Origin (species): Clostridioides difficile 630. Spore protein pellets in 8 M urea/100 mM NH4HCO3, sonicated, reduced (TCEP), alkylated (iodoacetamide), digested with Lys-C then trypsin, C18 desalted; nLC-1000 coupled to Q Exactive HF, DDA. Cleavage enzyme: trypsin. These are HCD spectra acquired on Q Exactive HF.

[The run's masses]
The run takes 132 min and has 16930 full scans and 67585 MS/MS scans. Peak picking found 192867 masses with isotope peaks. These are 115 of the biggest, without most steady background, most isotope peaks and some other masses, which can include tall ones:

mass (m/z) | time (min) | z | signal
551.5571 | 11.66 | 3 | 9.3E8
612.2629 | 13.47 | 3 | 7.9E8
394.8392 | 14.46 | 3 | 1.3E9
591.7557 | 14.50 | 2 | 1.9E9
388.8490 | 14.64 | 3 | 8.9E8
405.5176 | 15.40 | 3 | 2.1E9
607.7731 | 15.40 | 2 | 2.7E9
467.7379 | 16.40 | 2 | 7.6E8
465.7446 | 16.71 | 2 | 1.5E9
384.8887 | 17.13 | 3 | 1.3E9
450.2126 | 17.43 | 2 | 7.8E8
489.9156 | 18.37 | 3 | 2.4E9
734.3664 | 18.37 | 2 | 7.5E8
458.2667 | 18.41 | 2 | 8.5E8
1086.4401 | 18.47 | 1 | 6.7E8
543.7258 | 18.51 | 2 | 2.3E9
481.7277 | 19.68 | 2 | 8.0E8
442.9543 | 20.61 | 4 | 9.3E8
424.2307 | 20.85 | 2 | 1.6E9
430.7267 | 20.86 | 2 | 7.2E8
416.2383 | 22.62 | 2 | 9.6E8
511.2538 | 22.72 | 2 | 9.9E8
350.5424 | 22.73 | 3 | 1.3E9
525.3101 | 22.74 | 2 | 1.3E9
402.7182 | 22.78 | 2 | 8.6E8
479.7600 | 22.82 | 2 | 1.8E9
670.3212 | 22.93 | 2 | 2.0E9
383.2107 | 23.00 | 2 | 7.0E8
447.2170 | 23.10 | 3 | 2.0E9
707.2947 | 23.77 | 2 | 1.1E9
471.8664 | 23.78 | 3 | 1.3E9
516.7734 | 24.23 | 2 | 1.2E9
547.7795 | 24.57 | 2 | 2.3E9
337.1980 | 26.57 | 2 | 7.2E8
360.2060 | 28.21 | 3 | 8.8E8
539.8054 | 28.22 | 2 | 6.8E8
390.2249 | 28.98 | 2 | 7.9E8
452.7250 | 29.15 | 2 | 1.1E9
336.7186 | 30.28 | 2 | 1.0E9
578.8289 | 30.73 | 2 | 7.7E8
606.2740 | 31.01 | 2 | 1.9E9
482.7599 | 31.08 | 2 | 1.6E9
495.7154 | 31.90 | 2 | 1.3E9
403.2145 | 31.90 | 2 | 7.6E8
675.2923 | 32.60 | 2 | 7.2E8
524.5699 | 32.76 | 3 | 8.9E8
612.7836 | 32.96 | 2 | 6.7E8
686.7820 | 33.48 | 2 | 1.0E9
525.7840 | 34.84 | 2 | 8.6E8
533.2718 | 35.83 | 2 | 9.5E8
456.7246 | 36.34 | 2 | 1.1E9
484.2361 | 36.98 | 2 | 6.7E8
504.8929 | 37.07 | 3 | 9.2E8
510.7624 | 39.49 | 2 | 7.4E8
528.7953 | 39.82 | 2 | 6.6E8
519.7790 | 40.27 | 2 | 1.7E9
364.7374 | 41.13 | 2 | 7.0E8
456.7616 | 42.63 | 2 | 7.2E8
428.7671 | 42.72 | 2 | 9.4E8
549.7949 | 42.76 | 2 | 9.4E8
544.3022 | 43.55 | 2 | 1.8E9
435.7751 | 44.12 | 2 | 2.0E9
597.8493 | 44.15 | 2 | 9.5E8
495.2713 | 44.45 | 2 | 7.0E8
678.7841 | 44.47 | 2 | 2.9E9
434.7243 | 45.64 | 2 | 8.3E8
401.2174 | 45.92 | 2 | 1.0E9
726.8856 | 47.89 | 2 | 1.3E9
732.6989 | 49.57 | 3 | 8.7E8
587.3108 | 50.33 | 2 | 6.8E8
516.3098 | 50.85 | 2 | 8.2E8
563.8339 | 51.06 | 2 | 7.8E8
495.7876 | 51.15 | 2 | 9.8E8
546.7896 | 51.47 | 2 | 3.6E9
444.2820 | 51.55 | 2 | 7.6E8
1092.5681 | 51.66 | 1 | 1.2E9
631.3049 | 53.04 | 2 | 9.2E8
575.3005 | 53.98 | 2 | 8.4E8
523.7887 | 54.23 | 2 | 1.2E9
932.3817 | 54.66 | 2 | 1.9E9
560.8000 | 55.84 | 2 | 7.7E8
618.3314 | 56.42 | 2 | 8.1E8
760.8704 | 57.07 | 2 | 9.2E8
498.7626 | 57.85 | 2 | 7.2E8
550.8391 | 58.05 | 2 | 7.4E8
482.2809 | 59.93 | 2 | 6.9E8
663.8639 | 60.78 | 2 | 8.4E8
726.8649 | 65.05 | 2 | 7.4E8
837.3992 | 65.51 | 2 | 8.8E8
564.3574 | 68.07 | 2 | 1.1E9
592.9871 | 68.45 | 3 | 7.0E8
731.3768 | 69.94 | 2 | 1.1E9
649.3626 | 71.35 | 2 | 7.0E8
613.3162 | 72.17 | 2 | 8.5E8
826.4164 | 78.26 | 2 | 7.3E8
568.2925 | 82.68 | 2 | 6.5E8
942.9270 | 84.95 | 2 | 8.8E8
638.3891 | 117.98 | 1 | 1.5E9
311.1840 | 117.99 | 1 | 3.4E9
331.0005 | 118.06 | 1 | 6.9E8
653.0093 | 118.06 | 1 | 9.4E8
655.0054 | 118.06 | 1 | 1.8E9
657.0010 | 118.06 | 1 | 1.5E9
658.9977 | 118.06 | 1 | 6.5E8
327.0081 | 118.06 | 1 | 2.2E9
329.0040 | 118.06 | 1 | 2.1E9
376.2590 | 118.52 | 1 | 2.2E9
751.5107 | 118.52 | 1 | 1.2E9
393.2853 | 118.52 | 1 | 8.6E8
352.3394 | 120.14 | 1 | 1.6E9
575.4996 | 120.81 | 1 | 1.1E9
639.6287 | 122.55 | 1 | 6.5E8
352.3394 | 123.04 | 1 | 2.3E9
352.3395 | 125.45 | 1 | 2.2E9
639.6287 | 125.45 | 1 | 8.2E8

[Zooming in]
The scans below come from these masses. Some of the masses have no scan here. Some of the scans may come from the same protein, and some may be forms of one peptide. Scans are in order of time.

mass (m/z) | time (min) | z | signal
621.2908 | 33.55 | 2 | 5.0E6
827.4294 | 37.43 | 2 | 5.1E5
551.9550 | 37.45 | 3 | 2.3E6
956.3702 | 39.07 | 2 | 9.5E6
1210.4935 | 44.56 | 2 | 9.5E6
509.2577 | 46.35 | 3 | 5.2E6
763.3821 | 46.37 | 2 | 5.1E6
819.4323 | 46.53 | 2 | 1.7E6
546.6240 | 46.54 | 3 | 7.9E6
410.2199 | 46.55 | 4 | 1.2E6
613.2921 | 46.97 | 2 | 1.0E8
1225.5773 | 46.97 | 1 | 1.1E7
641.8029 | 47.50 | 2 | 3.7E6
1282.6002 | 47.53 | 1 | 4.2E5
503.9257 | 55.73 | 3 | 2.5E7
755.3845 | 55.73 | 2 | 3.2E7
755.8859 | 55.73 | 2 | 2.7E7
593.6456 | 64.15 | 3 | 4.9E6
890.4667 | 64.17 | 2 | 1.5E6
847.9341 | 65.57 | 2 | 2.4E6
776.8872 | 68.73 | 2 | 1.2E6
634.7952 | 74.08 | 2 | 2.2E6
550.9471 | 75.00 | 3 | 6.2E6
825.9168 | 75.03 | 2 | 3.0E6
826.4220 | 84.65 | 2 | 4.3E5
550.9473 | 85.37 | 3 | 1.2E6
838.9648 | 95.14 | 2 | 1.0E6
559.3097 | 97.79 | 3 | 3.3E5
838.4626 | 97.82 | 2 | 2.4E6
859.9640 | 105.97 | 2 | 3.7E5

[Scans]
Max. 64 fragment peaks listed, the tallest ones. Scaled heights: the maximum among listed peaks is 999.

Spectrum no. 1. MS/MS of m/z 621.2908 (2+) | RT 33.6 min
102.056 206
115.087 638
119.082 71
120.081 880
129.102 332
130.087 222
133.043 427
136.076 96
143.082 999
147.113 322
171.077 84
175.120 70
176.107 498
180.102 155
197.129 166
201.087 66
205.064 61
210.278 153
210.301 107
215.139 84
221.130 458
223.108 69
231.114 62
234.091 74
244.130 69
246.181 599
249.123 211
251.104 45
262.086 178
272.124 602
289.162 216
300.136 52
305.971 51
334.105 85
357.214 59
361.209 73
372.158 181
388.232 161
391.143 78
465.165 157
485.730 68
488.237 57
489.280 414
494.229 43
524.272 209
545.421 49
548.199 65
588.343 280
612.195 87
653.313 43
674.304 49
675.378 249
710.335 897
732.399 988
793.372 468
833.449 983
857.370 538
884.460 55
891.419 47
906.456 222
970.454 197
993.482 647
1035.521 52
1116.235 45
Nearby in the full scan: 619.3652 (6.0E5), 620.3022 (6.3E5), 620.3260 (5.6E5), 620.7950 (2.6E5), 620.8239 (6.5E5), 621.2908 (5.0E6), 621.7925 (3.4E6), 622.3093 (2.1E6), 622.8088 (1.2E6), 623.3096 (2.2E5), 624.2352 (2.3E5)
Peak identities:
imm(E) 102.056
a2 115.087
y1-H2O 129.102
y1-NH3 130.087
imm(Y) 136.076
b2 143.082
y1 147.113
a3 244.130
y2 246.181
b3 272.124
internal M(ox)GE 334.105
y3 361.209
y8^2+ 485.730
y4 524.272
y5 653.313
y6 710.335
y7-CH4SO 793.372
y7 857.370
y8-CH4SO 906.456
y8 970.454
Proposed peptide: AAEIM(ox)GEYDVK
Confidence: secure, 99%
Source protein: Universal stress protein A (UspA) (CD630_08120, Q18A09)
Further peaks fit a co-eluting peptide: FTC(cam)TGSVTVGGR, 2+, precursor 621.30. Ions: y1 175.120, b2 249.123, y3 289.162, y4 388.232, y5 489.280, y6 588.343, y7 675.378, y8 732.399, y9 833.449, y10 993.482

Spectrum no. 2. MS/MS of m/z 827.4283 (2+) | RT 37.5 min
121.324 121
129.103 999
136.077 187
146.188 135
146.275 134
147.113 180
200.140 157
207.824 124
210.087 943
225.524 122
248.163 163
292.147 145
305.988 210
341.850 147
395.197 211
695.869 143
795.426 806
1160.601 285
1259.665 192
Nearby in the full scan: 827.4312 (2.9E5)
Peak identities:
y1-H2O 129.103
y1 147.113
b2 200.140
y2 248.163
y3 395.197
b10 1160.601
b11 1259.665
Proposed peptide: KAKEDNVDFIVM(ox)TK
Confidence: probable, 90%
Source protein: Universal stress protein A (UspA) (CD630_08120, Q18A09)

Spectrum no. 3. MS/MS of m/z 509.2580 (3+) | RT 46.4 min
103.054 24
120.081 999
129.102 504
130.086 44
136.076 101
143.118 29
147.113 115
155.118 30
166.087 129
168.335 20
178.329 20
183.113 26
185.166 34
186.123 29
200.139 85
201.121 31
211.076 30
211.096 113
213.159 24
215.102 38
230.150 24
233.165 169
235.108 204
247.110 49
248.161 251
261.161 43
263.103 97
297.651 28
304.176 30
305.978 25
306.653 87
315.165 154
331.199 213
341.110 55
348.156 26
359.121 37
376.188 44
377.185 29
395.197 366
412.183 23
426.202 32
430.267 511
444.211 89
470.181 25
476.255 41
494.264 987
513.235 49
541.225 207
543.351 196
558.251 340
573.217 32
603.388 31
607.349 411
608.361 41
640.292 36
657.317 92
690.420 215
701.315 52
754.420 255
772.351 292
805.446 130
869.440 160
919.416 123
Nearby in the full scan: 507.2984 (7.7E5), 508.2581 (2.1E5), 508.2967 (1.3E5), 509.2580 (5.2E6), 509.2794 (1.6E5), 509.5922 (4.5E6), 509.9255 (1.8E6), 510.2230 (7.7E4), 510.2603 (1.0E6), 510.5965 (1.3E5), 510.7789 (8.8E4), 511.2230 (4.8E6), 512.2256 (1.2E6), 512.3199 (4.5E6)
Compared with scan 2, this peptide measures about 128.09 Da lighter. Recurring here: scan 2's y1, y2 and y3.
Peak identities:
imm(F) 120.081
y1-H2O 129.102
y1-NH3 130.086
y1 147.113
b2-NH3 183.113
internal IV-CO 185.166
b2 200.139
internal IV 213.159
internal VD 215.102
y2-H2O 230.150
internal FI-CO 233.165
internal DF-CO 235.108
internal VM(ox) 247.110
y2 248.161
internal FI 261.161
internal DF 263.103
y5^2+ 304.176
y3-CH4SO 331.199
internal EDN-H2O 341.110
internal EDN 359.121
internal DFI 376.188
y3-H2O 377.185
y3 395.197
b4-H2O 426.202
y4-CH4SO 430.267
b4 444.211
y4-H2O 476.255
y4 494.264
b5-NH3 541.225
y5-CH4SO 543.351
b5 558.251
y5 607.349
b6-NH3 640.292
b6 657.317
y6-CH4SO 690.420
y6 754.420
b7 772.351
y7-CH4SO 805.446
y7 869.440
b8 919.416
Proposed peptide: AKEDNVDFIVM(ox)TK
Confidence: secure, 99%
Source protein: Universal stress protein A (UspA) (CD630_08120, Q18A09)

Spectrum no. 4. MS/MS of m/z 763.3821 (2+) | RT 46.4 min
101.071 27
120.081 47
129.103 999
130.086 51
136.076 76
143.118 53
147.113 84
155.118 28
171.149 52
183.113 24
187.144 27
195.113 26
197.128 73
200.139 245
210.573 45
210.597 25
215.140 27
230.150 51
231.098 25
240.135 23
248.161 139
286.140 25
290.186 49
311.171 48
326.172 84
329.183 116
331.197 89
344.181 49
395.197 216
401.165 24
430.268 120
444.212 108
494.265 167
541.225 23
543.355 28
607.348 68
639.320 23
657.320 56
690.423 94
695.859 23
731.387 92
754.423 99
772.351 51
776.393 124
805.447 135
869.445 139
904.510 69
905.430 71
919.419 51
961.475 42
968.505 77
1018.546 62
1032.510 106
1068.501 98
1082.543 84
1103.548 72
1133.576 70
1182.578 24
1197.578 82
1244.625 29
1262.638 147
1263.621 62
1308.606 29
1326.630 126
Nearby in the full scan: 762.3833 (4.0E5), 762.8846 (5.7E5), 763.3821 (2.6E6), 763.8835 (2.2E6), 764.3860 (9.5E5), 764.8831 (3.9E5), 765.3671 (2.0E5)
Same neutral mass as scan 3, in a different charge state and at about the same time. The peaks in common include scan 3's b8, y1, y2, y3, y4, y5, y6 and y7.
Peak identities:
imm(F) 120.081
y1-H2O 129.103
y1-NH3 130.086
y1 147.113
b2-NH3 183.113
b2 200.139
y2-H2O 230.150
y2 248.161
b3-H2O 311.171
b3 329.183
y3-CH4SO 331.197
y3 395.197
y4-CH4SO 430.268
b4 444.212
y4 494.265
b5-NH3 541.225
y5-CH4SO 543.355
y5 607.348
b6 657.320
y6-CH4SO 690.423
p-CH4SO^2+ 731.387
y6 754.423
b7 772.351
y7-CH4SO 805.447
y7 869.445
y8-CH4SO 904.510
b8 919.419
y8 968.505
b9 1032.510
y9 1082.543
y10 1197.578
y11-H2O 1308.606
y11 1326.630
Proposed peptide: AKEDNVDFIVM(ox)TK
Confidence: secure, 99%
Source protein: Universal stress protein A (UspA) (CD630_08120, Q18A09)

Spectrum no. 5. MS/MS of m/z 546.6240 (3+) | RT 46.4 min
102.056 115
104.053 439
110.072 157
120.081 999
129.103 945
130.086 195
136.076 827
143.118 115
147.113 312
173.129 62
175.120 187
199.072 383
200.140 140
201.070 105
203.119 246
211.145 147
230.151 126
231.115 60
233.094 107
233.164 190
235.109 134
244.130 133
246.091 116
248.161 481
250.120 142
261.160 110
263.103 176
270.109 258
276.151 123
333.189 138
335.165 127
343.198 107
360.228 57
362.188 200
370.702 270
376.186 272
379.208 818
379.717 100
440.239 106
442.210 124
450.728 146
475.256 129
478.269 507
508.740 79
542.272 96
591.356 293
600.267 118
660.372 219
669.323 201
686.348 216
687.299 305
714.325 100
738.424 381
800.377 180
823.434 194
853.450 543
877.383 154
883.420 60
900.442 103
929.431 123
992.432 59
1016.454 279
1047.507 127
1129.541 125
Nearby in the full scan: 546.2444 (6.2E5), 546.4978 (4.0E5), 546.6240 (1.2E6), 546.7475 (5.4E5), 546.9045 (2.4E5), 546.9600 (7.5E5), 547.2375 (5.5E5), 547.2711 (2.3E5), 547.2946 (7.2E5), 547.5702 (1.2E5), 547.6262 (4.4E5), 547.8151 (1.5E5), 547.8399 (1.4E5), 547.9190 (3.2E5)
Relative to scan 2, this peptide measures about 15.99 Da lighter. Recurring here: that scan's b2, y1 and y2.
Peak identities:
imm(E) 102.056
imm(M) 104.053
imm(F) 120.081
y1-H2O 129.103
y1-NH3 130.086
y1 147.113
b2 200.140
y2-H2O 230.151
internal VM 231.115
internal MT 233.094
internal FI-CO 233.164
internal DF-CO 235.109
y2 248.161
internal FI 261.160
internal DF 263.103
b6-NH3^2+ 335.165
internal FIV 360.228
internal DFI 376.186
b8-NH3^2+ 442.210
b8^2+ 450.728
internal VDFI 475.256
y4 478.269
y5 591.356
b6-NH3 669.323
b6 686.348
y6 738.424
y7 853.450
b8-NH3 883.420
b8 900.442
b9 1047.507
Proposed peptide: KAKEDNVDFIVMTK
Confidence: secure, 99%
Source protein: Universal stress protein A (UspA) (CD630_08120, Q18A09)

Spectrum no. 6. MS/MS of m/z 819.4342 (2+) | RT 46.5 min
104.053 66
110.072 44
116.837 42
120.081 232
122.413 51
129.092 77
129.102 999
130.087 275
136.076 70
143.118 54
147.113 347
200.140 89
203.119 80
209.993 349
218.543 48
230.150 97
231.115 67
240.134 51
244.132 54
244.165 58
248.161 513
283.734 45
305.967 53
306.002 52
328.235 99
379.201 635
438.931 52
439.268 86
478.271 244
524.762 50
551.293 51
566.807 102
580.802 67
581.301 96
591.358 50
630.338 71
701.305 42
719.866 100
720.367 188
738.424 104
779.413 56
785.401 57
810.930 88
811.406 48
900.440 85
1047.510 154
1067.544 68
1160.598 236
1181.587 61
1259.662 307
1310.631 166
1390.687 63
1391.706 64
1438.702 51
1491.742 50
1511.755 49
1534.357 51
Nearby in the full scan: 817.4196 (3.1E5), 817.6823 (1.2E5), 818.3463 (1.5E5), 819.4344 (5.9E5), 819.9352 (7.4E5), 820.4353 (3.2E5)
The same neutral mass as scan 5, at another charge and at about the same time. Recurring here: that scan's b2, b8, b9, y1, y2, y4, y5 and y6.
Peak identities:
imm(M) 104.053
imm(F) 120.081
y1-H2O 129.102
y1-NH3 130.087
y1 147.113
b2 200.140
internal VM-CO 203.119
y2-H2O 230.150
internal VM 231.115
y2 248.161
b3 328.235
y3 379.201
b4-H2O 439.268
y4 478.271
b10^2+ 580.802
b10^2+ 13C 581.301
y5 591.358
b11^2+ 630.338
y12^2+ 719.866
y6 738.424
p-NH3^2+ 810.930
b8 900.440
b9 1047.510
b10 1160.598
y10 1181.587
b11 1259.662
y11 1310.631
b13 1491.742
Proposed peptide: KAKEDNVDFIVMTK
Confidence: secure, 99%
Source protein: Universal stress protein A (UspA) (CD630_08120, Q18A09)

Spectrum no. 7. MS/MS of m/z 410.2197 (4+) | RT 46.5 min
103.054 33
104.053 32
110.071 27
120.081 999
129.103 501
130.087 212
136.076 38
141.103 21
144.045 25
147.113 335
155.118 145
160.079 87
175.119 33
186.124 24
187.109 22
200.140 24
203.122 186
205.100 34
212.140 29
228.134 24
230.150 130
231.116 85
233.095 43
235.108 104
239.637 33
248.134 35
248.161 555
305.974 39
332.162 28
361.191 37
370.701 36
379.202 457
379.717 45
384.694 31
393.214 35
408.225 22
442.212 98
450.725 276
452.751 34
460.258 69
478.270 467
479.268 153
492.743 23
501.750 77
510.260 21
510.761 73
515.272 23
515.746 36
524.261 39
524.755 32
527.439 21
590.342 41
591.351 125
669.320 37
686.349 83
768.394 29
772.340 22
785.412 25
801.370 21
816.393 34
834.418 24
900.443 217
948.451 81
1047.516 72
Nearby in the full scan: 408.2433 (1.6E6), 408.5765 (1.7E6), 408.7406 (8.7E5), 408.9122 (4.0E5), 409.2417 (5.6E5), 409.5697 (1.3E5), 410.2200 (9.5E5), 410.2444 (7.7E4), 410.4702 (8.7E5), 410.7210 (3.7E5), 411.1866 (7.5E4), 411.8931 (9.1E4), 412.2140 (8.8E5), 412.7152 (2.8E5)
Same neutral mass as scan 5, at another charge and at about the same time. Shared peaks include scan 5's b6, b8, b8^2+, b9, y1, y2, y4 and y5.
Peak identities:
imm(M) 104.053
imm(F) 120.081
y1-H2O 129.103
y1-NH3 130.087
y1 147.113
b2 200.140
internal VM-CO 203.122
internal MT-CO 205.100
y2-H2O 230.150
internal VM 231.116
internal MT 233.095
y4^2+ 239.637
y2 248.161
internal VMT 332.162
y3-H2O 361.191
y3 379.202
b7-NH3^2+ 384.694
b7^2+ 393.214
b8-NH3^2+ 442.212
b8^2+ 450.725
y4-H2O 460.258
y4 478.270
b9-NH3^2+ 515.746
b9^2+ 524.261
y5 591.351
b6-NH3 669.320
b6 686.349
b7-NH3 768.394
b7 785.412
b8 900.443
b9 1047.516
Proposed peptide: KAKEDNVDFIVMTK
Confidence: secure, 99%
Source protein: Universal stress protein A (UspA) (CD630_08120, Q18A09)

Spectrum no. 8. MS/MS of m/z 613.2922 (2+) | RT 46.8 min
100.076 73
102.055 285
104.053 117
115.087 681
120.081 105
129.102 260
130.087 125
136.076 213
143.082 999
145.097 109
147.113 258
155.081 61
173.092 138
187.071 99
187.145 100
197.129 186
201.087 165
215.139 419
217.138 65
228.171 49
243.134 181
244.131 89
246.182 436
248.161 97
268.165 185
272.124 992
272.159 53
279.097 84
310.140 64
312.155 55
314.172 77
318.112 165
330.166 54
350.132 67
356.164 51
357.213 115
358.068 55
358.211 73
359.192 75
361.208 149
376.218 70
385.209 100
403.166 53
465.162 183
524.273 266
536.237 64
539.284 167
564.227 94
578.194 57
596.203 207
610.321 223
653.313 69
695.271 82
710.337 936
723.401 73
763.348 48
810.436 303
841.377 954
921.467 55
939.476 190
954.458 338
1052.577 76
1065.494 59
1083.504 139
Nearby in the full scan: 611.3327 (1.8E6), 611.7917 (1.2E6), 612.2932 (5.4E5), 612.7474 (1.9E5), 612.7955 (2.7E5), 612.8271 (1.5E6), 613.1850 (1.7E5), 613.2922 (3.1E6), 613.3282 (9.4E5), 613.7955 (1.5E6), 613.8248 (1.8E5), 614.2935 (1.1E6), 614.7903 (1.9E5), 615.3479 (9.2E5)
Relative to scan 1, this peptide measures about 16.00 Da lighter. The peaks in common include scan 1's b2, b3, y1, y2, y3, y4, y5 and y6. Shifted by that mass: scan 1's y7 to 841.377, y8 to 954.458.
Peak identities:
imm(E) 102.055
imm(M) 104.053
a2 115.087
y1-H2O 129.102
y1-NH3 130.087
imm(Y) 136.076
b2 143.082
y1 147.113
internal GE 187.071
internal AE 201.087
internal EI-CO 215.139
y2-H2O 228.171
internal EI 243.134
a3 244.131
y2 246.182
b3 272.124
internal YD 279.097
internal AEI 314.172
internal MGE 318.112
a4 357.213
y3 361.208
b4 385.209
internal GEYD 465.162
y4 524.273
y5 653.313
y6 710.337
y7 841.377
y8 954.458
y9-H2O 1065.494
y9 1083.504
Proposed peptide: AAEIMGEYDVK
Confidence: secure, 99%
Source protein: Universal stress protein A (UspA) (CD630_08120, Q18A09)
Further peaks fit a co-eluting peptide: ATLESIAYQTK, 2+, precursor 612.83. Ions: b2 173.092, y2 248.161, y3 376.218, y4 539.284, y5 610.321, y6 723.401, y7 810.436, y8 939.476

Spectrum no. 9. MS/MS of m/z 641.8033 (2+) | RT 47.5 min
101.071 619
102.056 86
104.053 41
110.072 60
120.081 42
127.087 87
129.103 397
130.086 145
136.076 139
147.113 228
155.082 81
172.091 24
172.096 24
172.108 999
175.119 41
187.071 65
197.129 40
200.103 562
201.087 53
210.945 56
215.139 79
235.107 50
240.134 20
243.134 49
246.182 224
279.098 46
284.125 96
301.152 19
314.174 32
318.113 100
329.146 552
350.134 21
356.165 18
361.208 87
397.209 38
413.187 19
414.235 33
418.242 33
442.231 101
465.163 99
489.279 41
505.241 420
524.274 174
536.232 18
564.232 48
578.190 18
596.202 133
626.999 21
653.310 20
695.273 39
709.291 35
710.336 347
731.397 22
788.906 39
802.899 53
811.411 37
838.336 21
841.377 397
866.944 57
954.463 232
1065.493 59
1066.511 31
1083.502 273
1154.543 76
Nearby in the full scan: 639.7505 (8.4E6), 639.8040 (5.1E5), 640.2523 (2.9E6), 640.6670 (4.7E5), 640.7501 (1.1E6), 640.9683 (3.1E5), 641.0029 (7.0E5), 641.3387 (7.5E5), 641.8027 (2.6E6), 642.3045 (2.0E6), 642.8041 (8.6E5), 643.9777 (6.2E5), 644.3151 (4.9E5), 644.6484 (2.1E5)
Against scan 8, this peptide measures about 57.02 Da heavier. Shared peaks include that scan's y2, y3, y4, y5, y6, y7, y8 and y9. Moved by the same mass: scan 8's b2 to 200.103, b3 to 329.146, b4 to 442.231.
Peak identities:
a1 101.071
imm(E) 102.056
imm(M) 104.053
y1-H2O 129.103
y1-NH3 130.086
imm(Y) 136.076
y1 147.113
a2 172.108
internal GE 187.071
b2 200.103
internal AE 201.087
internal EI-CO 215.139
internal EI 243.134
y2 246.182
internal YD 279.098
a3 301.152
internal AEI 314.174
internal MGE 318.113
b3 329.146
internal GEY 350.134
y3 361.208
a4 414.235
b4 442.231
internal GEYD 465.163
y4 524.274
y5 653.310
y6 710.336
y7 841.377
y8 954.463
y9-H2O 1065.493
y9 1083.502
y10 1154.543
Proposed peptide: (cam)-AAEIMGEYDVK
Confidence: probable, 85%
Other possibilities: something unlisted (outside chance, 15%)
Source protein: Universal stress protein A (UspA) (CD630_08120, Q18A09)

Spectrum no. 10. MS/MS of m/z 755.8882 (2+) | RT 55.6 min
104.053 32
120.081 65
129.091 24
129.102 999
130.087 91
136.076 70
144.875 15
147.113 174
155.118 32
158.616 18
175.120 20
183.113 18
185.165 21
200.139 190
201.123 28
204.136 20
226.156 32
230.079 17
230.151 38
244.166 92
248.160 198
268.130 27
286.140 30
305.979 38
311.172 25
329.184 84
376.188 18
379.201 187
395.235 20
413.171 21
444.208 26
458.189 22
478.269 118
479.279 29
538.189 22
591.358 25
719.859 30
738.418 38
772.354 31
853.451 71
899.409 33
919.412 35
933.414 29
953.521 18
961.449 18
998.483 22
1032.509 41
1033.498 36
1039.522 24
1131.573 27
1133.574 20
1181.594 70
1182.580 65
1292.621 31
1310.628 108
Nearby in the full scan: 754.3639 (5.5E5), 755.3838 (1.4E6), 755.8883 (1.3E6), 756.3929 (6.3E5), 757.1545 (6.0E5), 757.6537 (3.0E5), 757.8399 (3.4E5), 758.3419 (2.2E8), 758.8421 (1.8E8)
Peak identities:
imm(M) 104.053
imm(F) 120.081
y1-H2O 129.102
y1-NH3 130.087
y1 147.113
b2-NH3 183.113
b2 200.139
internal DN 230.079
y2-H2O 230.151
y2 248.160
b3-H2O 311.172
b3 329.184
internal DFI 376.188
y3 379.201
b4 444.208
internal EDNV 458.189
y4 478.269
y5 591.358
y12^2+ 719.859
y6 738.418
b7 772.354
y7 853.451
b8 919.412
b9 1032.509
b10 1131.573
y10 1181.594
y11-H2O 1292.621
y11 1310.628
Proposed peptide: AKEDNVDFIVMTK with an M+1 precursor
Confidence: secure, 99%
Source protein: Universal stress protein A (UspA) (CD630_08120, Q18A09)

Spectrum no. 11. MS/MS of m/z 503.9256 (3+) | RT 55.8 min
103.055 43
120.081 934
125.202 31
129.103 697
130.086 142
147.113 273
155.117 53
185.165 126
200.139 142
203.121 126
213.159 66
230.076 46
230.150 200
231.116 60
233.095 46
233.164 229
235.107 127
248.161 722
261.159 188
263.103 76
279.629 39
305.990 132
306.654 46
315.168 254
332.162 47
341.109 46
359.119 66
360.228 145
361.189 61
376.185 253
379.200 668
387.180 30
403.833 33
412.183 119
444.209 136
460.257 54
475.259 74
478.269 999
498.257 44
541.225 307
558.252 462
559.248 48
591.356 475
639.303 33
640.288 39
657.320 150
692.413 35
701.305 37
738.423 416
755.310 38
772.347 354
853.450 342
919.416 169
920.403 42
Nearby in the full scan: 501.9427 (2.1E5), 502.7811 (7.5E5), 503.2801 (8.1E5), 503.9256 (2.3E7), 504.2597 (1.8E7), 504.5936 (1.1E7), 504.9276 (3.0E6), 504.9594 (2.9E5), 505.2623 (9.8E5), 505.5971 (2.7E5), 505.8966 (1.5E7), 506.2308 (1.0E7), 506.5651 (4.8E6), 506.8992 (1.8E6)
Compared with scan 4, this peptide measures about 15.99 Da lighter. Shared peaks include scan 4's b2, b4, b6, b7, b8, y1 and y2. Shifted by that mass: scan 4's y3 to 379.200, y4 to 478.269, y5 to 591.356, y6 to 738.423, y7 to 853.450.
Peak identities:
imm(F) 120.081
y1-H2O 129.103
y1-NH3 130.086
y1 147.113
internal IV-CO 185.165
b2 200.139
internal VM-CO 203.121
internal IV 213.159
internal DN 230.076
y2-H2O 230.150
internal VM 231.116
internal MT 233.095
internal FI-CO 233.164
internal DF-CO 235.107
y2 248.161
internal FI 261.159
internal DF 263.103
b5^2+ 279.629
internal VMT 332.162
internal EDN-H2O 341.109
internal EDN 359.119
internal FIV 360.228
y3-H2O 361.189
internal DFI 376.185
y3 379.200
b4 444.209
y4-H2O 460.257
internal VDFI 475.259
y4 478.269
b5-NH3 541.225
b5 558.252
y5 591.356
b6-NH3 640.288
b6 657.320
y6 738.423
b7 772.347
y7 853.450
b8 919.416
Proposed peptide: AKEDNVDFIVMTK
Confidence: secure, 99%
Source protein: Universal stress protein A (UspA) (CD630_08120, Q18A09)

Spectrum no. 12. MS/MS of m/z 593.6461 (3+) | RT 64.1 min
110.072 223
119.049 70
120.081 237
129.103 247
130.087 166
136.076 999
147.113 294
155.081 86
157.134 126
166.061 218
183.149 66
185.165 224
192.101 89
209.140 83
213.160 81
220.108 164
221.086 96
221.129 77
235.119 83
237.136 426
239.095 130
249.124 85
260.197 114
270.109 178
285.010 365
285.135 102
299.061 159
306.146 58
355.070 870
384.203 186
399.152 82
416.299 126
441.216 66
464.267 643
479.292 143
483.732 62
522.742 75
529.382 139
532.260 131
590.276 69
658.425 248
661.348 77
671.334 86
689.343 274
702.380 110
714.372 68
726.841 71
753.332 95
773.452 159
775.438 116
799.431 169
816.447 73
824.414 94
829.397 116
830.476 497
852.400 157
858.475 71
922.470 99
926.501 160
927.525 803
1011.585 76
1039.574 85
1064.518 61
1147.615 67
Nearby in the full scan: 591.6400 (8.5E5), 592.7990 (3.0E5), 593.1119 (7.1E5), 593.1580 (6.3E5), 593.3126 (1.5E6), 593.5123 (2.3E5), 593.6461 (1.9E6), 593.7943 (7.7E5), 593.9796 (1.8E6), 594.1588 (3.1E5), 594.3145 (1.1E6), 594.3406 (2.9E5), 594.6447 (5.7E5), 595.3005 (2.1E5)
Peak identities:
imm(H) 110.072
imm(F) 120.081
y1-H2O 129.103
y1-NH3 130.087
imm(Y) 136.076
y1 147.113
internal PG 155.081
a2 209.140
internal FT-CO 221.129
b2 237.136
internal FT 249.124
internal PGD 270.109
internal HF 285.135
internal TFG 306.146
b3 384.203
internal PGDE 399.152
y3 416.299
y8^2+ 464.267
y4 529.382
y5 658.425
a6 661.348
b6-H2O 671.334
b6 689.343
y6 773.452
a7 824.414
y7 830.476
b7 852.400
y8 927.525
y10 1147.615
Proposed peptide: VHFTFGYPGDEIIRK
Confidence: secure, 99%
Source protein: Universal stress protein A (UspA) (CD630_08120, Q18A09)

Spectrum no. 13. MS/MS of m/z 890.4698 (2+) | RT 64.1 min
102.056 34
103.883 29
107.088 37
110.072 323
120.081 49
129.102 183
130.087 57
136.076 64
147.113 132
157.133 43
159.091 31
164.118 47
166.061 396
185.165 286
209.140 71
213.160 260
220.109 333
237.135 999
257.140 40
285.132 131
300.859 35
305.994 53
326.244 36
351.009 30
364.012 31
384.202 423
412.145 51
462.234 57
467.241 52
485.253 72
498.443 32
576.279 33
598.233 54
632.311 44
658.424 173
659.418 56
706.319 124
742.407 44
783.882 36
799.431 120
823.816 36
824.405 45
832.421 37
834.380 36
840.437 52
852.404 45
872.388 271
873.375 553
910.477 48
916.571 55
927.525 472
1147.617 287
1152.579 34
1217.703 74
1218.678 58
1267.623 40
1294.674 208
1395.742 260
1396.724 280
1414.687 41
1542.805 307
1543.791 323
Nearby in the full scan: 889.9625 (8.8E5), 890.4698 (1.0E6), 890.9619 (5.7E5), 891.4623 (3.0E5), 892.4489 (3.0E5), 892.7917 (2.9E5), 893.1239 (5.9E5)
Peak identities:
imm(E) 102.056
imm(H) 110.072
imm(F) 120.081
y1-H2O 129.102
y1-NH3 130.087
imm(Y) 136.076
y1 147.113
a2 209.140
b2 237.135
internal HF-CO 257.140
internal HF 285.132
b3 384.202
b4-H2O 467.241
b4 485.253
b5 632.311
y5 658.424
a7 824.405
b7-H2O 834.380
y14^2+ 840.437
b7 852.404
y8 927.525
y10 1147.617
y11 1294.674
y12 1395.742
y13 1542.805
Proposed peptide: VHFTFGYPGDEIIRK with an M+1 precursor
Confidence: secure, 99%
Source protein: Universal stress protein A (UspA) (CD630_08120, Q18A09)

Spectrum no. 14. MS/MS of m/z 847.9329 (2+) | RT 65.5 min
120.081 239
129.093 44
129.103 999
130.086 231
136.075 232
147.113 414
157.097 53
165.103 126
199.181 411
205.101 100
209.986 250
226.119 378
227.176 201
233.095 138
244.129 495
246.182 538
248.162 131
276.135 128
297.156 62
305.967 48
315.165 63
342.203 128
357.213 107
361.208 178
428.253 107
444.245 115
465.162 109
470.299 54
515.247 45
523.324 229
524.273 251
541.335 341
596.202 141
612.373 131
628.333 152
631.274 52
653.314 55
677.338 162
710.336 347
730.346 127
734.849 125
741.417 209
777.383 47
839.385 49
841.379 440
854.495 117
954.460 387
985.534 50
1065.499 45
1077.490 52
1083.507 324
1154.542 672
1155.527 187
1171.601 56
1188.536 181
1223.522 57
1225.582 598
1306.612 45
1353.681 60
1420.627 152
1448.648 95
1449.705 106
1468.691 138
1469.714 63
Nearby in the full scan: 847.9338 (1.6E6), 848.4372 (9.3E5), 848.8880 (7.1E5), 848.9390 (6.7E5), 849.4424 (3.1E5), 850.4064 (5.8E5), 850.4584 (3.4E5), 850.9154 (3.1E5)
Relative to scan 9, this peptide measures about 412.26 Da heavier. Shared peaks include that scan's y3, y4, y5, y6, y7, y8, y9 and y10. Shifted by that mass: that scan's b2 to 612.373 (b6 here), b3 to 741.417 (b7 here), b4 to 854.495 (b8 here).
Peak identities:
y1-H2O 129.103
y1-NH3 130.086
imm(Y) 136.075
y1 147.113
a2 199.181
b2 227.176
internal DK 244.129
y2 246.182
internal DKA 315.165
b3 342.203
internal LDK 357.213
y3 361.208
internal LDKA 428.253
internal GEYD 465.162
b4 470.299
b5-H2O 523.324
y4 524.273
b5 541.335
b6 612.373
y5 653.314
y12^2+ 677.338
y6 710.336
y13^2+ 734.849
b7 741.417
y7 841.379
b8 854.495
y8 954.460
b9 985.534
y9-H2O 1065.499
y9 1083.507
y10 1154.542
b11 1171.601
y11 1225.582
y12 1353.681
b13 1449.705
y13 1468.691
Proposed peptide: ILDKAAEIMGEYDVK
Confidence: secure, 99%
Source protein: Universal stress protein A (UspA) (CD630_08120, Q18A09)

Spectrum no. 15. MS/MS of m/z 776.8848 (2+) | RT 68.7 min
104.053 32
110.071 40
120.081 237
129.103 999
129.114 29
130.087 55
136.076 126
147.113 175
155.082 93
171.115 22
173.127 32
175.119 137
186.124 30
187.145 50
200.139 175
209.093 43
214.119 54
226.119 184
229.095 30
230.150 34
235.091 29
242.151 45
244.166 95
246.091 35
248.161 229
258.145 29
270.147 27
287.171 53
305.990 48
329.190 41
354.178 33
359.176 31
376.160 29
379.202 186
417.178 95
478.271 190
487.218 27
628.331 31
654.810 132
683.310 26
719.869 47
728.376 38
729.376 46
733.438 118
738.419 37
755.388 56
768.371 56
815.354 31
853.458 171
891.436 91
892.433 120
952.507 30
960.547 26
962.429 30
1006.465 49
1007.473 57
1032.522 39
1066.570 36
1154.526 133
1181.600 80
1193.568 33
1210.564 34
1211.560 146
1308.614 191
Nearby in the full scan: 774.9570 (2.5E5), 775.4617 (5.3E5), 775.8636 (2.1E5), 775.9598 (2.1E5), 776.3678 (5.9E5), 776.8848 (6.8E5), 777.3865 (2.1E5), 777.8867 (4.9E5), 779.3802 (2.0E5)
Against scan 11, the neutral mass is about 43.00 Da heavier. Shared peaks include that scan's y1, y2, y3, y4, y6 and y7. Shifted by that mass: scan 11's b4 to 487.218, b7 to 815.354, b8 to 962.429.
Peak identities:
imm(M) 104.053
imm(F) 120.081
y1-H2O 129.103
y1-NH3 130.087
y1 147.113
b2-NH3 226.119
y2-H2O 230.150
y2 248.161
b3-H2O 354.178
y3 379.202
y4 478.271
b4 487.218
b6-NH3 683.310
y12^2+ 719.869
y6 738.419
p-NH3^2+ 768.371
b7 815.354
y7 853.458
y8 952.507
b8 962.429
y9 1066.570
y10 1181.600
Proposed peptide: (carb)-AKEDNVDFIVMTK
Confidence: probable, 85%
Other possibilities: something unlisted (outside chance, 15%)
Source protein: Universal stress protein A (UspA) (CD630_08120, Q18A09)

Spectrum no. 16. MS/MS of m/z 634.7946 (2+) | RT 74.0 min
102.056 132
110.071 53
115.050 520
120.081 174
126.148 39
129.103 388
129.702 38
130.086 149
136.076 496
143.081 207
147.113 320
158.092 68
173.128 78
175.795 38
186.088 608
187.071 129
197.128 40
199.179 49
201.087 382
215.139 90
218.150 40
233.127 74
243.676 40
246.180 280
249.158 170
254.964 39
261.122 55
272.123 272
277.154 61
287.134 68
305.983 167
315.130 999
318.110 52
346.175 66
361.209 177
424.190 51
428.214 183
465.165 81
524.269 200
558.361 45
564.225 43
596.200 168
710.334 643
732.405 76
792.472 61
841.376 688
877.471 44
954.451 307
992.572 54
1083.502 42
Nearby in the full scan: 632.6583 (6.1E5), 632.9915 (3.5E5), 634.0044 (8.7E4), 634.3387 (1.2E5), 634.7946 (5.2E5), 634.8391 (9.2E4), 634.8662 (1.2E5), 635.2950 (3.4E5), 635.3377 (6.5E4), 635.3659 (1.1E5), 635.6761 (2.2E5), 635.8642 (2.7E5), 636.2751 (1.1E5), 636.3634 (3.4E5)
Against scan 9, the neutral mass is about 14.02 Da lighter. Shared peaks include scan 9's y1, y2, y3, y4, y6, y7, y8 and y9. Shifted by that mass: scan 9's b2 to 186.088, b3 to 315.130, b4 to 428.214.
Peak identities:
imm(E) 102.056
b1 115.050
y1-H2O 129.103
y1-NH3 130.086
imm(Y) 136.076
y1 147.113
a2 158.092
b2 186.088
internal GE 187.071
internal AE 201.087
y2 246.180
a3 287.134
b3 315.130
internal MGE 318.110
y3 361.209
b4 428.214
internal GEYD 465.165
y4 524.269
y6 710.334
y7 841.376
y8 954.451
y9 1083.502
Proposed peptide: (carb)-AAEIMGEYDVK
Confidence: probable, 90%
Source protein: Universal stress protein A (UspA) (CD630_08120, Q18A09)

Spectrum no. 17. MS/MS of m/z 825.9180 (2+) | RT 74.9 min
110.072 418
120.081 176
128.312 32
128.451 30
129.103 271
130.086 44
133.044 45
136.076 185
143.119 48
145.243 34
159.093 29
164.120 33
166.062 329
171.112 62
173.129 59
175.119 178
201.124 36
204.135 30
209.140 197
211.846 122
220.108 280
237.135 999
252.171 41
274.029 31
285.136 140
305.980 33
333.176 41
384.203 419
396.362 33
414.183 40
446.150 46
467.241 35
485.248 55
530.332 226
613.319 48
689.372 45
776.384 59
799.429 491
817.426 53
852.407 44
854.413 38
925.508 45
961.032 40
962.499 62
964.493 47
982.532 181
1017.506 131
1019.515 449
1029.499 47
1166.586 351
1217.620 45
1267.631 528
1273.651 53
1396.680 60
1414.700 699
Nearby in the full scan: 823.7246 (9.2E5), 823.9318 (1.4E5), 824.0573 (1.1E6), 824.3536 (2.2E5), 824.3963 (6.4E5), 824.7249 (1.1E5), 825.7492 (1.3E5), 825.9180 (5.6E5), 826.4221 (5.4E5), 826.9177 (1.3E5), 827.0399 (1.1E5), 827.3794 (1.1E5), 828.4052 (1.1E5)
Relative to scan 12, the neutral mass is about 128.10 Da lighter. Shared peaks include that scan's b2, b3 and b7. Moved by the same mass: scan 12's y5 to 530.332 (y4 here), y8 to 799.429 (y7 here), y10 to 1019.515 (y9 here).
Peak identities:
imm(H) 110.072
imm(F) 120.081
imm(Y) 136.076
y1 175.119
a2 209.140
b2 237.135
internal HF 285.136
b3 384.203
b4-H2O 467.241
b4 485.248
y4 530.332
y13^2+ 776.384
y7 799.429
b7 852.407
y8 962.499
y9 1019.515
y10 1166.586
y11 1267.631
y12-H2O 1396.680
y12 1414.700
Proposed peptide: VHFTFGYPGDEIIR
Confidence: secure, 99%
Source protein: Universal stress protein A (UspA) (CD630_08120, Q18A09)

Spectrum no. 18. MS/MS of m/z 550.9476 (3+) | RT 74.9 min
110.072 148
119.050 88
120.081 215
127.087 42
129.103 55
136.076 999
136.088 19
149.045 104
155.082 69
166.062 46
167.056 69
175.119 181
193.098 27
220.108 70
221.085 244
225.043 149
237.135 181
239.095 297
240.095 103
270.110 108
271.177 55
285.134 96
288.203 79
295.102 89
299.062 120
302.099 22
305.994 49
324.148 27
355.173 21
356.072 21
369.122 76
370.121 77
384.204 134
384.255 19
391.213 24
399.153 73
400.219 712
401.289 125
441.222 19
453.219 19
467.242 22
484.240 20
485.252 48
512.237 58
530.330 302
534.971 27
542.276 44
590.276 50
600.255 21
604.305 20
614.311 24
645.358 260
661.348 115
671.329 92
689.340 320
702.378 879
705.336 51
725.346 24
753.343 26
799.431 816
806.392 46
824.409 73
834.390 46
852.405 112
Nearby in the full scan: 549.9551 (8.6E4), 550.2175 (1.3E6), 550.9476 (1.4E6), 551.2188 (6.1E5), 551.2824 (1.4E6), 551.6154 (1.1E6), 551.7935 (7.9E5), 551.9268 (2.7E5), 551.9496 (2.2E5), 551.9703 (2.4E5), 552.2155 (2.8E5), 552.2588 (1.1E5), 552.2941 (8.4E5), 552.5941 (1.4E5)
The same neutral mass as scan 17, at another charge and at about the same time. Recurring here: scan 17's b2, b3, b4, b7, y1, y4 and y7.
Peak identities:
imm(H) 110.072
imm(F) 120.081
internal PG-CO 127.087
imm(Y) 136.076
internal PG 155.082
y1 175.119
b2 237.135
internal PGD 270.110
y2-NH3 271.177
internal HF 285.134
y2 288.203
internal GDE 302.099
b3 384.204
y7-H2O^2+ 391.213
internal PGDE 399.153
y7^2+ 400.219
y3 401.289
b4-H2O 467.242
b4 485.252
internal PGDEI 512.237
y4 530.330
b5-H2O 614.311
y5 645.358
a6 661.348
b6-H2O 671.329
b6 689.340
y6 702.378
y7 799.431
a7 824.409
b7-H2O 834.390
b7 852.405
Proposed peptide: VHFTFGYPGDEIIR
Confidence: secure, 99%
Source protein: Universal stress protein A (UspA) (CD630_08120, Q18A09)

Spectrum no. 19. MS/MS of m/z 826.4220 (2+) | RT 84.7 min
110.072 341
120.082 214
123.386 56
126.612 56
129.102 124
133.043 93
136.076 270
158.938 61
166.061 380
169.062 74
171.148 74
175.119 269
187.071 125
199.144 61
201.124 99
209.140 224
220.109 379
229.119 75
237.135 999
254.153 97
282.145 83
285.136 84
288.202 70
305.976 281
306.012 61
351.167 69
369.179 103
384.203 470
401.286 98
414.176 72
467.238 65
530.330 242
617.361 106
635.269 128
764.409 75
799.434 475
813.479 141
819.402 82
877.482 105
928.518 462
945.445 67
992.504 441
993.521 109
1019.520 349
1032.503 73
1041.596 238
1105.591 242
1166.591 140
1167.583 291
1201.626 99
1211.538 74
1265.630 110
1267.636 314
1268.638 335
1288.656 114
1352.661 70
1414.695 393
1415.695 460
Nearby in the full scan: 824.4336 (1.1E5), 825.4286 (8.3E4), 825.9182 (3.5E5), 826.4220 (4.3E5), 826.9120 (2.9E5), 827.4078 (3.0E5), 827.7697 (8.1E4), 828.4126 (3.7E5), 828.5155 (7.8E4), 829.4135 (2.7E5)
Peak identities:
imm(H) 110.072
imm(F) 120.082
imm(Y) 136.076
y1 175.119
a2 209.140
b2 237.135
internal HF 285.136
y2 288.202
b3 384.203
y3 401.286
b4-H2O 467.238
y4 530.330
y7 799.434
y9 1019.520
y10 1166.591
y11 1267.636
y11 13C 1268.638
y12 1414.695
y12 13C 1415.695
Proposed peptide: VHFTFGYPGDEIIR with an M+1 precursor
Confidence: secure, 99%
Source protein: Universal stress protein A (UspA) (CD630_08120, Q18A09)

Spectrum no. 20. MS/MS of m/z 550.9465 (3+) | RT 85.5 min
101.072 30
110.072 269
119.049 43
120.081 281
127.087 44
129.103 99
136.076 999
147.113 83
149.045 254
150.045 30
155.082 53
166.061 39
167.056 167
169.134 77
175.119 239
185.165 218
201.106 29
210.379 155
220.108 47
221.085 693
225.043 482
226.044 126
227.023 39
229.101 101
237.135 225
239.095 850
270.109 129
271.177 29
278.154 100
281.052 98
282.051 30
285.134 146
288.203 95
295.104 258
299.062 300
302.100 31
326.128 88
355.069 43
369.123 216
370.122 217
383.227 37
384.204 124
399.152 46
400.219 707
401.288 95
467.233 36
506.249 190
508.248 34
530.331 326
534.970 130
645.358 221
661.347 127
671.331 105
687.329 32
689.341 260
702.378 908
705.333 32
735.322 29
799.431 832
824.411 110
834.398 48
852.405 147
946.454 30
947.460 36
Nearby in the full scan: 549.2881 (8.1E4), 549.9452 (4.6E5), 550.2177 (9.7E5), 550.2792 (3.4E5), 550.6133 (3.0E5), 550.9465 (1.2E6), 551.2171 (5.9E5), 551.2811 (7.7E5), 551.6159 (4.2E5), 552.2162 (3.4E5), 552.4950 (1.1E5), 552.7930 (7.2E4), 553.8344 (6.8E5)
The same precursor as scan 18, but 11 min later. Shared peaks include scan 18's y1, y2, y3, y4, y5, y6, y7 and y7^2+.
Peak identities:
imm(H) 110.072
imm(F) 120.081
internal PG-CO 127.087
imm(Y) 136.076
internal PG 155.082
y1 175.119
b2 237.135
internal PGD 270.109
y2-NH3 271.177
internal HF 285.134
y2 288.203
internal GDE 302.100
b3 384.204
internal PGDE 399.152
y7^2+ 400.219
y3 401.288
y4 530.331
y5 645.358
a6 661.347
b6-H2O 671.331
b6 689.341
y6 702.378
y7 799.431
a7 824.411
b7-H2O 834.398
b7 852.405
Proposed peptide: VHFTFGYPGDEIIR
Confidence: secure, 99%
Source protein: Universal stress protein A (UspA) (CD630_08120, Q18A09)

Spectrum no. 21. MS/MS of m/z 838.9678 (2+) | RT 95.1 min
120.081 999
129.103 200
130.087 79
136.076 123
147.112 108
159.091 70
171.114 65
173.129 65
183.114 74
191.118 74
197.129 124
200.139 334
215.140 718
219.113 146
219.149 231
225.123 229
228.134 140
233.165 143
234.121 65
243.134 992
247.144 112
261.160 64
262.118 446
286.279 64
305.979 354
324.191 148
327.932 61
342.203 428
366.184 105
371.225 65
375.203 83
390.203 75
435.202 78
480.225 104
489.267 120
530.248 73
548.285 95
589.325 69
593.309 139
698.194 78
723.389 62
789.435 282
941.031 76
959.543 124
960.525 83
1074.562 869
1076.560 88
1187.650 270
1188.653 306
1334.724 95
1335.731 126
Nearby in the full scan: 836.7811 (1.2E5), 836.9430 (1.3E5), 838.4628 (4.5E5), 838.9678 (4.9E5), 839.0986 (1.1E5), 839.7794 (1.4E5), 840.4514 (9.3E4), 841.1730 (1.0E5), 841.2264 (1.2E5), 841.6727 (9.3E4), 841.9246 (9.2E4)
Peak identities:
imm(F) 120.081
y1-H2O 129.103
y1-NH3 130.087
y1 147.112
internal GI 171.114
a2 215.140
internal VF-CO 219.149
b2-H2O 225.123
internal FI-CO 233.165
b2 243.134
internal VF 247.144
internal FI 261.160
b3-H2O 324.191
b3 342.203
y3-H2O 371.225
b4 489.267
y5 589.325
y7 789.435
y9 959.543
y10 1074.562
y11 1187.650
y11 13C 1188.653
y12 1334.724
y12 13C 1335.731
Proposed peptide: ELVFIDGISLAEEIK with an M+1 precursor
Confidence: probable, 90%
Source protein: Universal stress protein A (UspA) (CD630_08120, Q18A09)

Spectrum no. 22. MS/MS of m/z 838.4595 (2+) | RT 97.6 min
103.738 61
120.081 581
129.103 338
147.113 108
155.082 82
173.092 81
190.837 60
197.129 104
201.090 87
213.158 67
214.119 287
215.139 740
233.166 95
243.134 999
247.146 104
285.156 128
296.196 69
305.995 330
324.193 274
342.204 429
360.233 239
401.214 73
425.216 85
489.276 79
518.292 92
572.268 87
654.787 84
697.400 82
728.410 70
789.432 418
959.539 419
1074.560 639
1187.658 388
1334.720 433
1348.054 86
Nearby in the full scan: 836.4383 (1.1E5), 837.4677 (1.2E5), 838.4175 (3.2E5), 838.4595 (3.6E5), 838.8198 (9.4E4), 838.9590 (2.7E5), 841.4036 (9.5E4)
Peak identities:
imm(F) 120.081
y1-H2O 129.103
y1 147.113
internal LV 213.158
a2 215.139
b2 243.134
internal VF 247.146
b3-H2O 324.193
b3 342.204
b4 489.276
y4 518.292
y7 789.432
y9 959.539
y10 1074.560
y11 1187.658
y12 1334.720
Proposed peptide: ELVFIDGISLAEEIK
Confidence: secure, 99%
Source protein: Universal stress protein A (UspA) (CD630_08120, Q18A09)

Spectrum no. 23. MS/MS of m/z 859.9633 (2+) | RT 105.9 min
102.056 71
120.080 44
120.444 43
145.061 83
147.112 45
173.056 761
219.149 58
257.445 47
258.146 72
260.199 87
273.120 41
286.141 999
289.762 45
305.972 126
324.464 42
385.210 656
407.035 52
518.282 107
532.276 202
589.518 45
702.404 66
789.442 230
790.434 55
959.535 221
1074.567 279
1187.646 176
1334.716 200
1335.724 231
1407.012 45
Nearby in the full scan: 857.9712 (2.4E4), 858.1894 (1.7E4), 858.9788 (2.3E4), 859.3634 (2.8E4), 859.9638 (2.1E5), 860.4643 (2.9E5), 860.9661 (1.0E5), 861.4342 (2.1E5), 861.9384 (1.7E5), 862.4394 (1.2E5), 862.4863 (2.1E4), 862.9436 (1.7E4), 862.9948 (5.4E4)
Compared with scan 22, the neutral mass is about 43.01 Da heavier. Recurring here: that scan's y1, y4, y7, y9, y10, y11 and y12. Moved by the same mass: that scan's b2 to 286.141, b3 to 385.210, b4 to 532.276.
Peak identities:
imm(E) 102.056
imm(F) 120.080
a1 145.061
y1 147.112
b1 173.056
a2 258.146
y2 260.199
b2 286.141
b3 385.210
y4 518.282
b4 532.276
y6 702.404
y7 789.442
y9 959.535
y10 1074.567
y11 1187.646
y12 1334.716
y12 13C 1335.724
Proposed peptide: (carb)-ELVFIDGISLAEEIK
Confidence: probable, 90%
Source protein: Universal stress protein A (UspA) (CD630_08120, Q18A09)

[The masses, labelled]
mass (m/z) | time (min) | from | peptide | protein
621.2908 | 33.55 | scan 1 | AAEIM(ox)GEYDVK | Universal stress protein A (UspA) (Q18A09)
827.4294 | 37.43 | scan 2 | KAKEDNVDFIVM(ox)TK | Universal stress protein A (UspA) (Q18A09)
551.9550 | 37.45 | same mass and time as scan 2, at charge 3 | KAKEDNVDFIVM(ox)TK | Universal stress protein A (UspA) (Q18A09)
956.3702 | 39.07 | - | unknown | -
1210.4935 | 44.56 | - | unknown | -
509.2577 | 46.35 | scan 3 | AKEDNVDFIVM(ox)TK | Universal stress protein A (UspA) (Q18A09)
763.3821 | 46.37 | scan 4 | AKEDNVDFIVM(ox)TK | Universal stress protein A (UspA) (Q18A09)
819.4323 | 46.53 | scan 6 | KAKEDNVDFIVMTK | Universal stress protein A (UspA) (Q18A09)
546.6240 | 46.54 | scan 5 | KAKEDNVDFIVMTK | Universal stress protein A (UspA) (Q18A09)
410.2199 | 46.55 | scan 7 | KAKEDNVDFIVMTK | Universal stress protein A (UspA) (Q18A09)
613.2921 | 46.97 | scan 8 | AAEIMGEYDVK | Universal stress protein A (UspA) (Q18A09)
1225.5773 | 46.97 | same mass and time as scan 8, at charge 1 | AAEIMGEYDVK | Universal stress protein A (UspA) (Q18A09)
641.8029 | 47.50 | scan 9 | (cam)-AAEIMGEYDVK | Universal stress protein A (UspA) (Q18A09)
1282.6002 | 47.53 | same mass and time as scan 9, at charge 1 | (cam)-AAEIMGEYDVK | Universal stress protein A (UspA) (Q18A09)
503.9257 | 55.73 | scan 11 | AKEDNVDFIVMTK | Universal stress protein A (UspA) (Q18A09)
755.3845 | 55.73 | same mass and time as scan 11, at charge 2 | AKEDNVDFIVMTK | Universal stress protein A (UspA) (Q18A09)
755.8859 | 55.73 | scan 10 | AKEDNVDFIVMTK with an M+1 precursor | Universal stress protein A (UspA) (Q18A09)
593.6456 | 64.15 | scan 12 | VHFTFGYPGDEIIRK | Universal stress protein A (UspA) (Q18A09)
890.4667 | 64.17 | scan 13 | VHFTFGYPGDEIIRK with an M+1 precursor | Universal stress protein A (UspA) (Q18A09)
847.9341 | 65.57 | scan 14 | ILDKAAEIMGEYDVK | Universal stress protein A (UspA) (Q18A09)
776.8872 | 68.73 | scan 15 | (carb)-AKEDNVDFIVMTK | Universal stress protein A (UspA) (Q18A09)
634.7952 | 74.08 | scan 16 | (carb)-AAEIMGEYDVK | Universal stress protein A (UspA) (Q18A09)
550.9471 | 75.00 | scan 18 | VHFTFGYPGDEIIR | Universal stress protein A (UspA) (Q18A09)
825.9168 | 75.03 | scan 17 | VHFTFGYPGDEIIR | Universal stress protein A (UspA) (Q18A09)
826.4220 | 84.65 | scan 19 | VHFTFGYPGDEIIR with an M+1 precursor | Universal stress protein A (UspA) (Q18A09)
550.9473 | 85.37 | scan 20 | VHFTFGYPGDEIIR | Universal stress protein A (UspA) (Q18A09)
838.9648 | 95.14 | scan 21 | ELVFIDGISLAEEIK with an M+1 precursor | Universal stress protein A (UspA) (Q18A09)
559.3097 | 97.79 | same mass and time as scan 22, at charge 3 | ELVFIDGISLAEEIK | Universal stress protein A (UspA) (Q18A09)
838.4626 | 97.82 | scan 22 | ELVFIDGISLAEEIK | Universal stress protein A (UspA) (Q18A09)
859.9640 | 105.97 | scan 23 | (carb)-ELVFIDGISLAEEIK | Universal stress protein A (UspA) (Q18A09)

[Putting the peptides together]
- Scans 1, 2, 3, 4, 5, 6, 7, 8, 9, 10, 11, 12, 13, 14, 15, 16, 17, 18, 19, 20, 21, 22 and 23: 7 peptides of Universal stress protein A (UspA) (CD630_08120, Q18A09). These scans cover residues 41-55 and 64-106 of its 136 residues.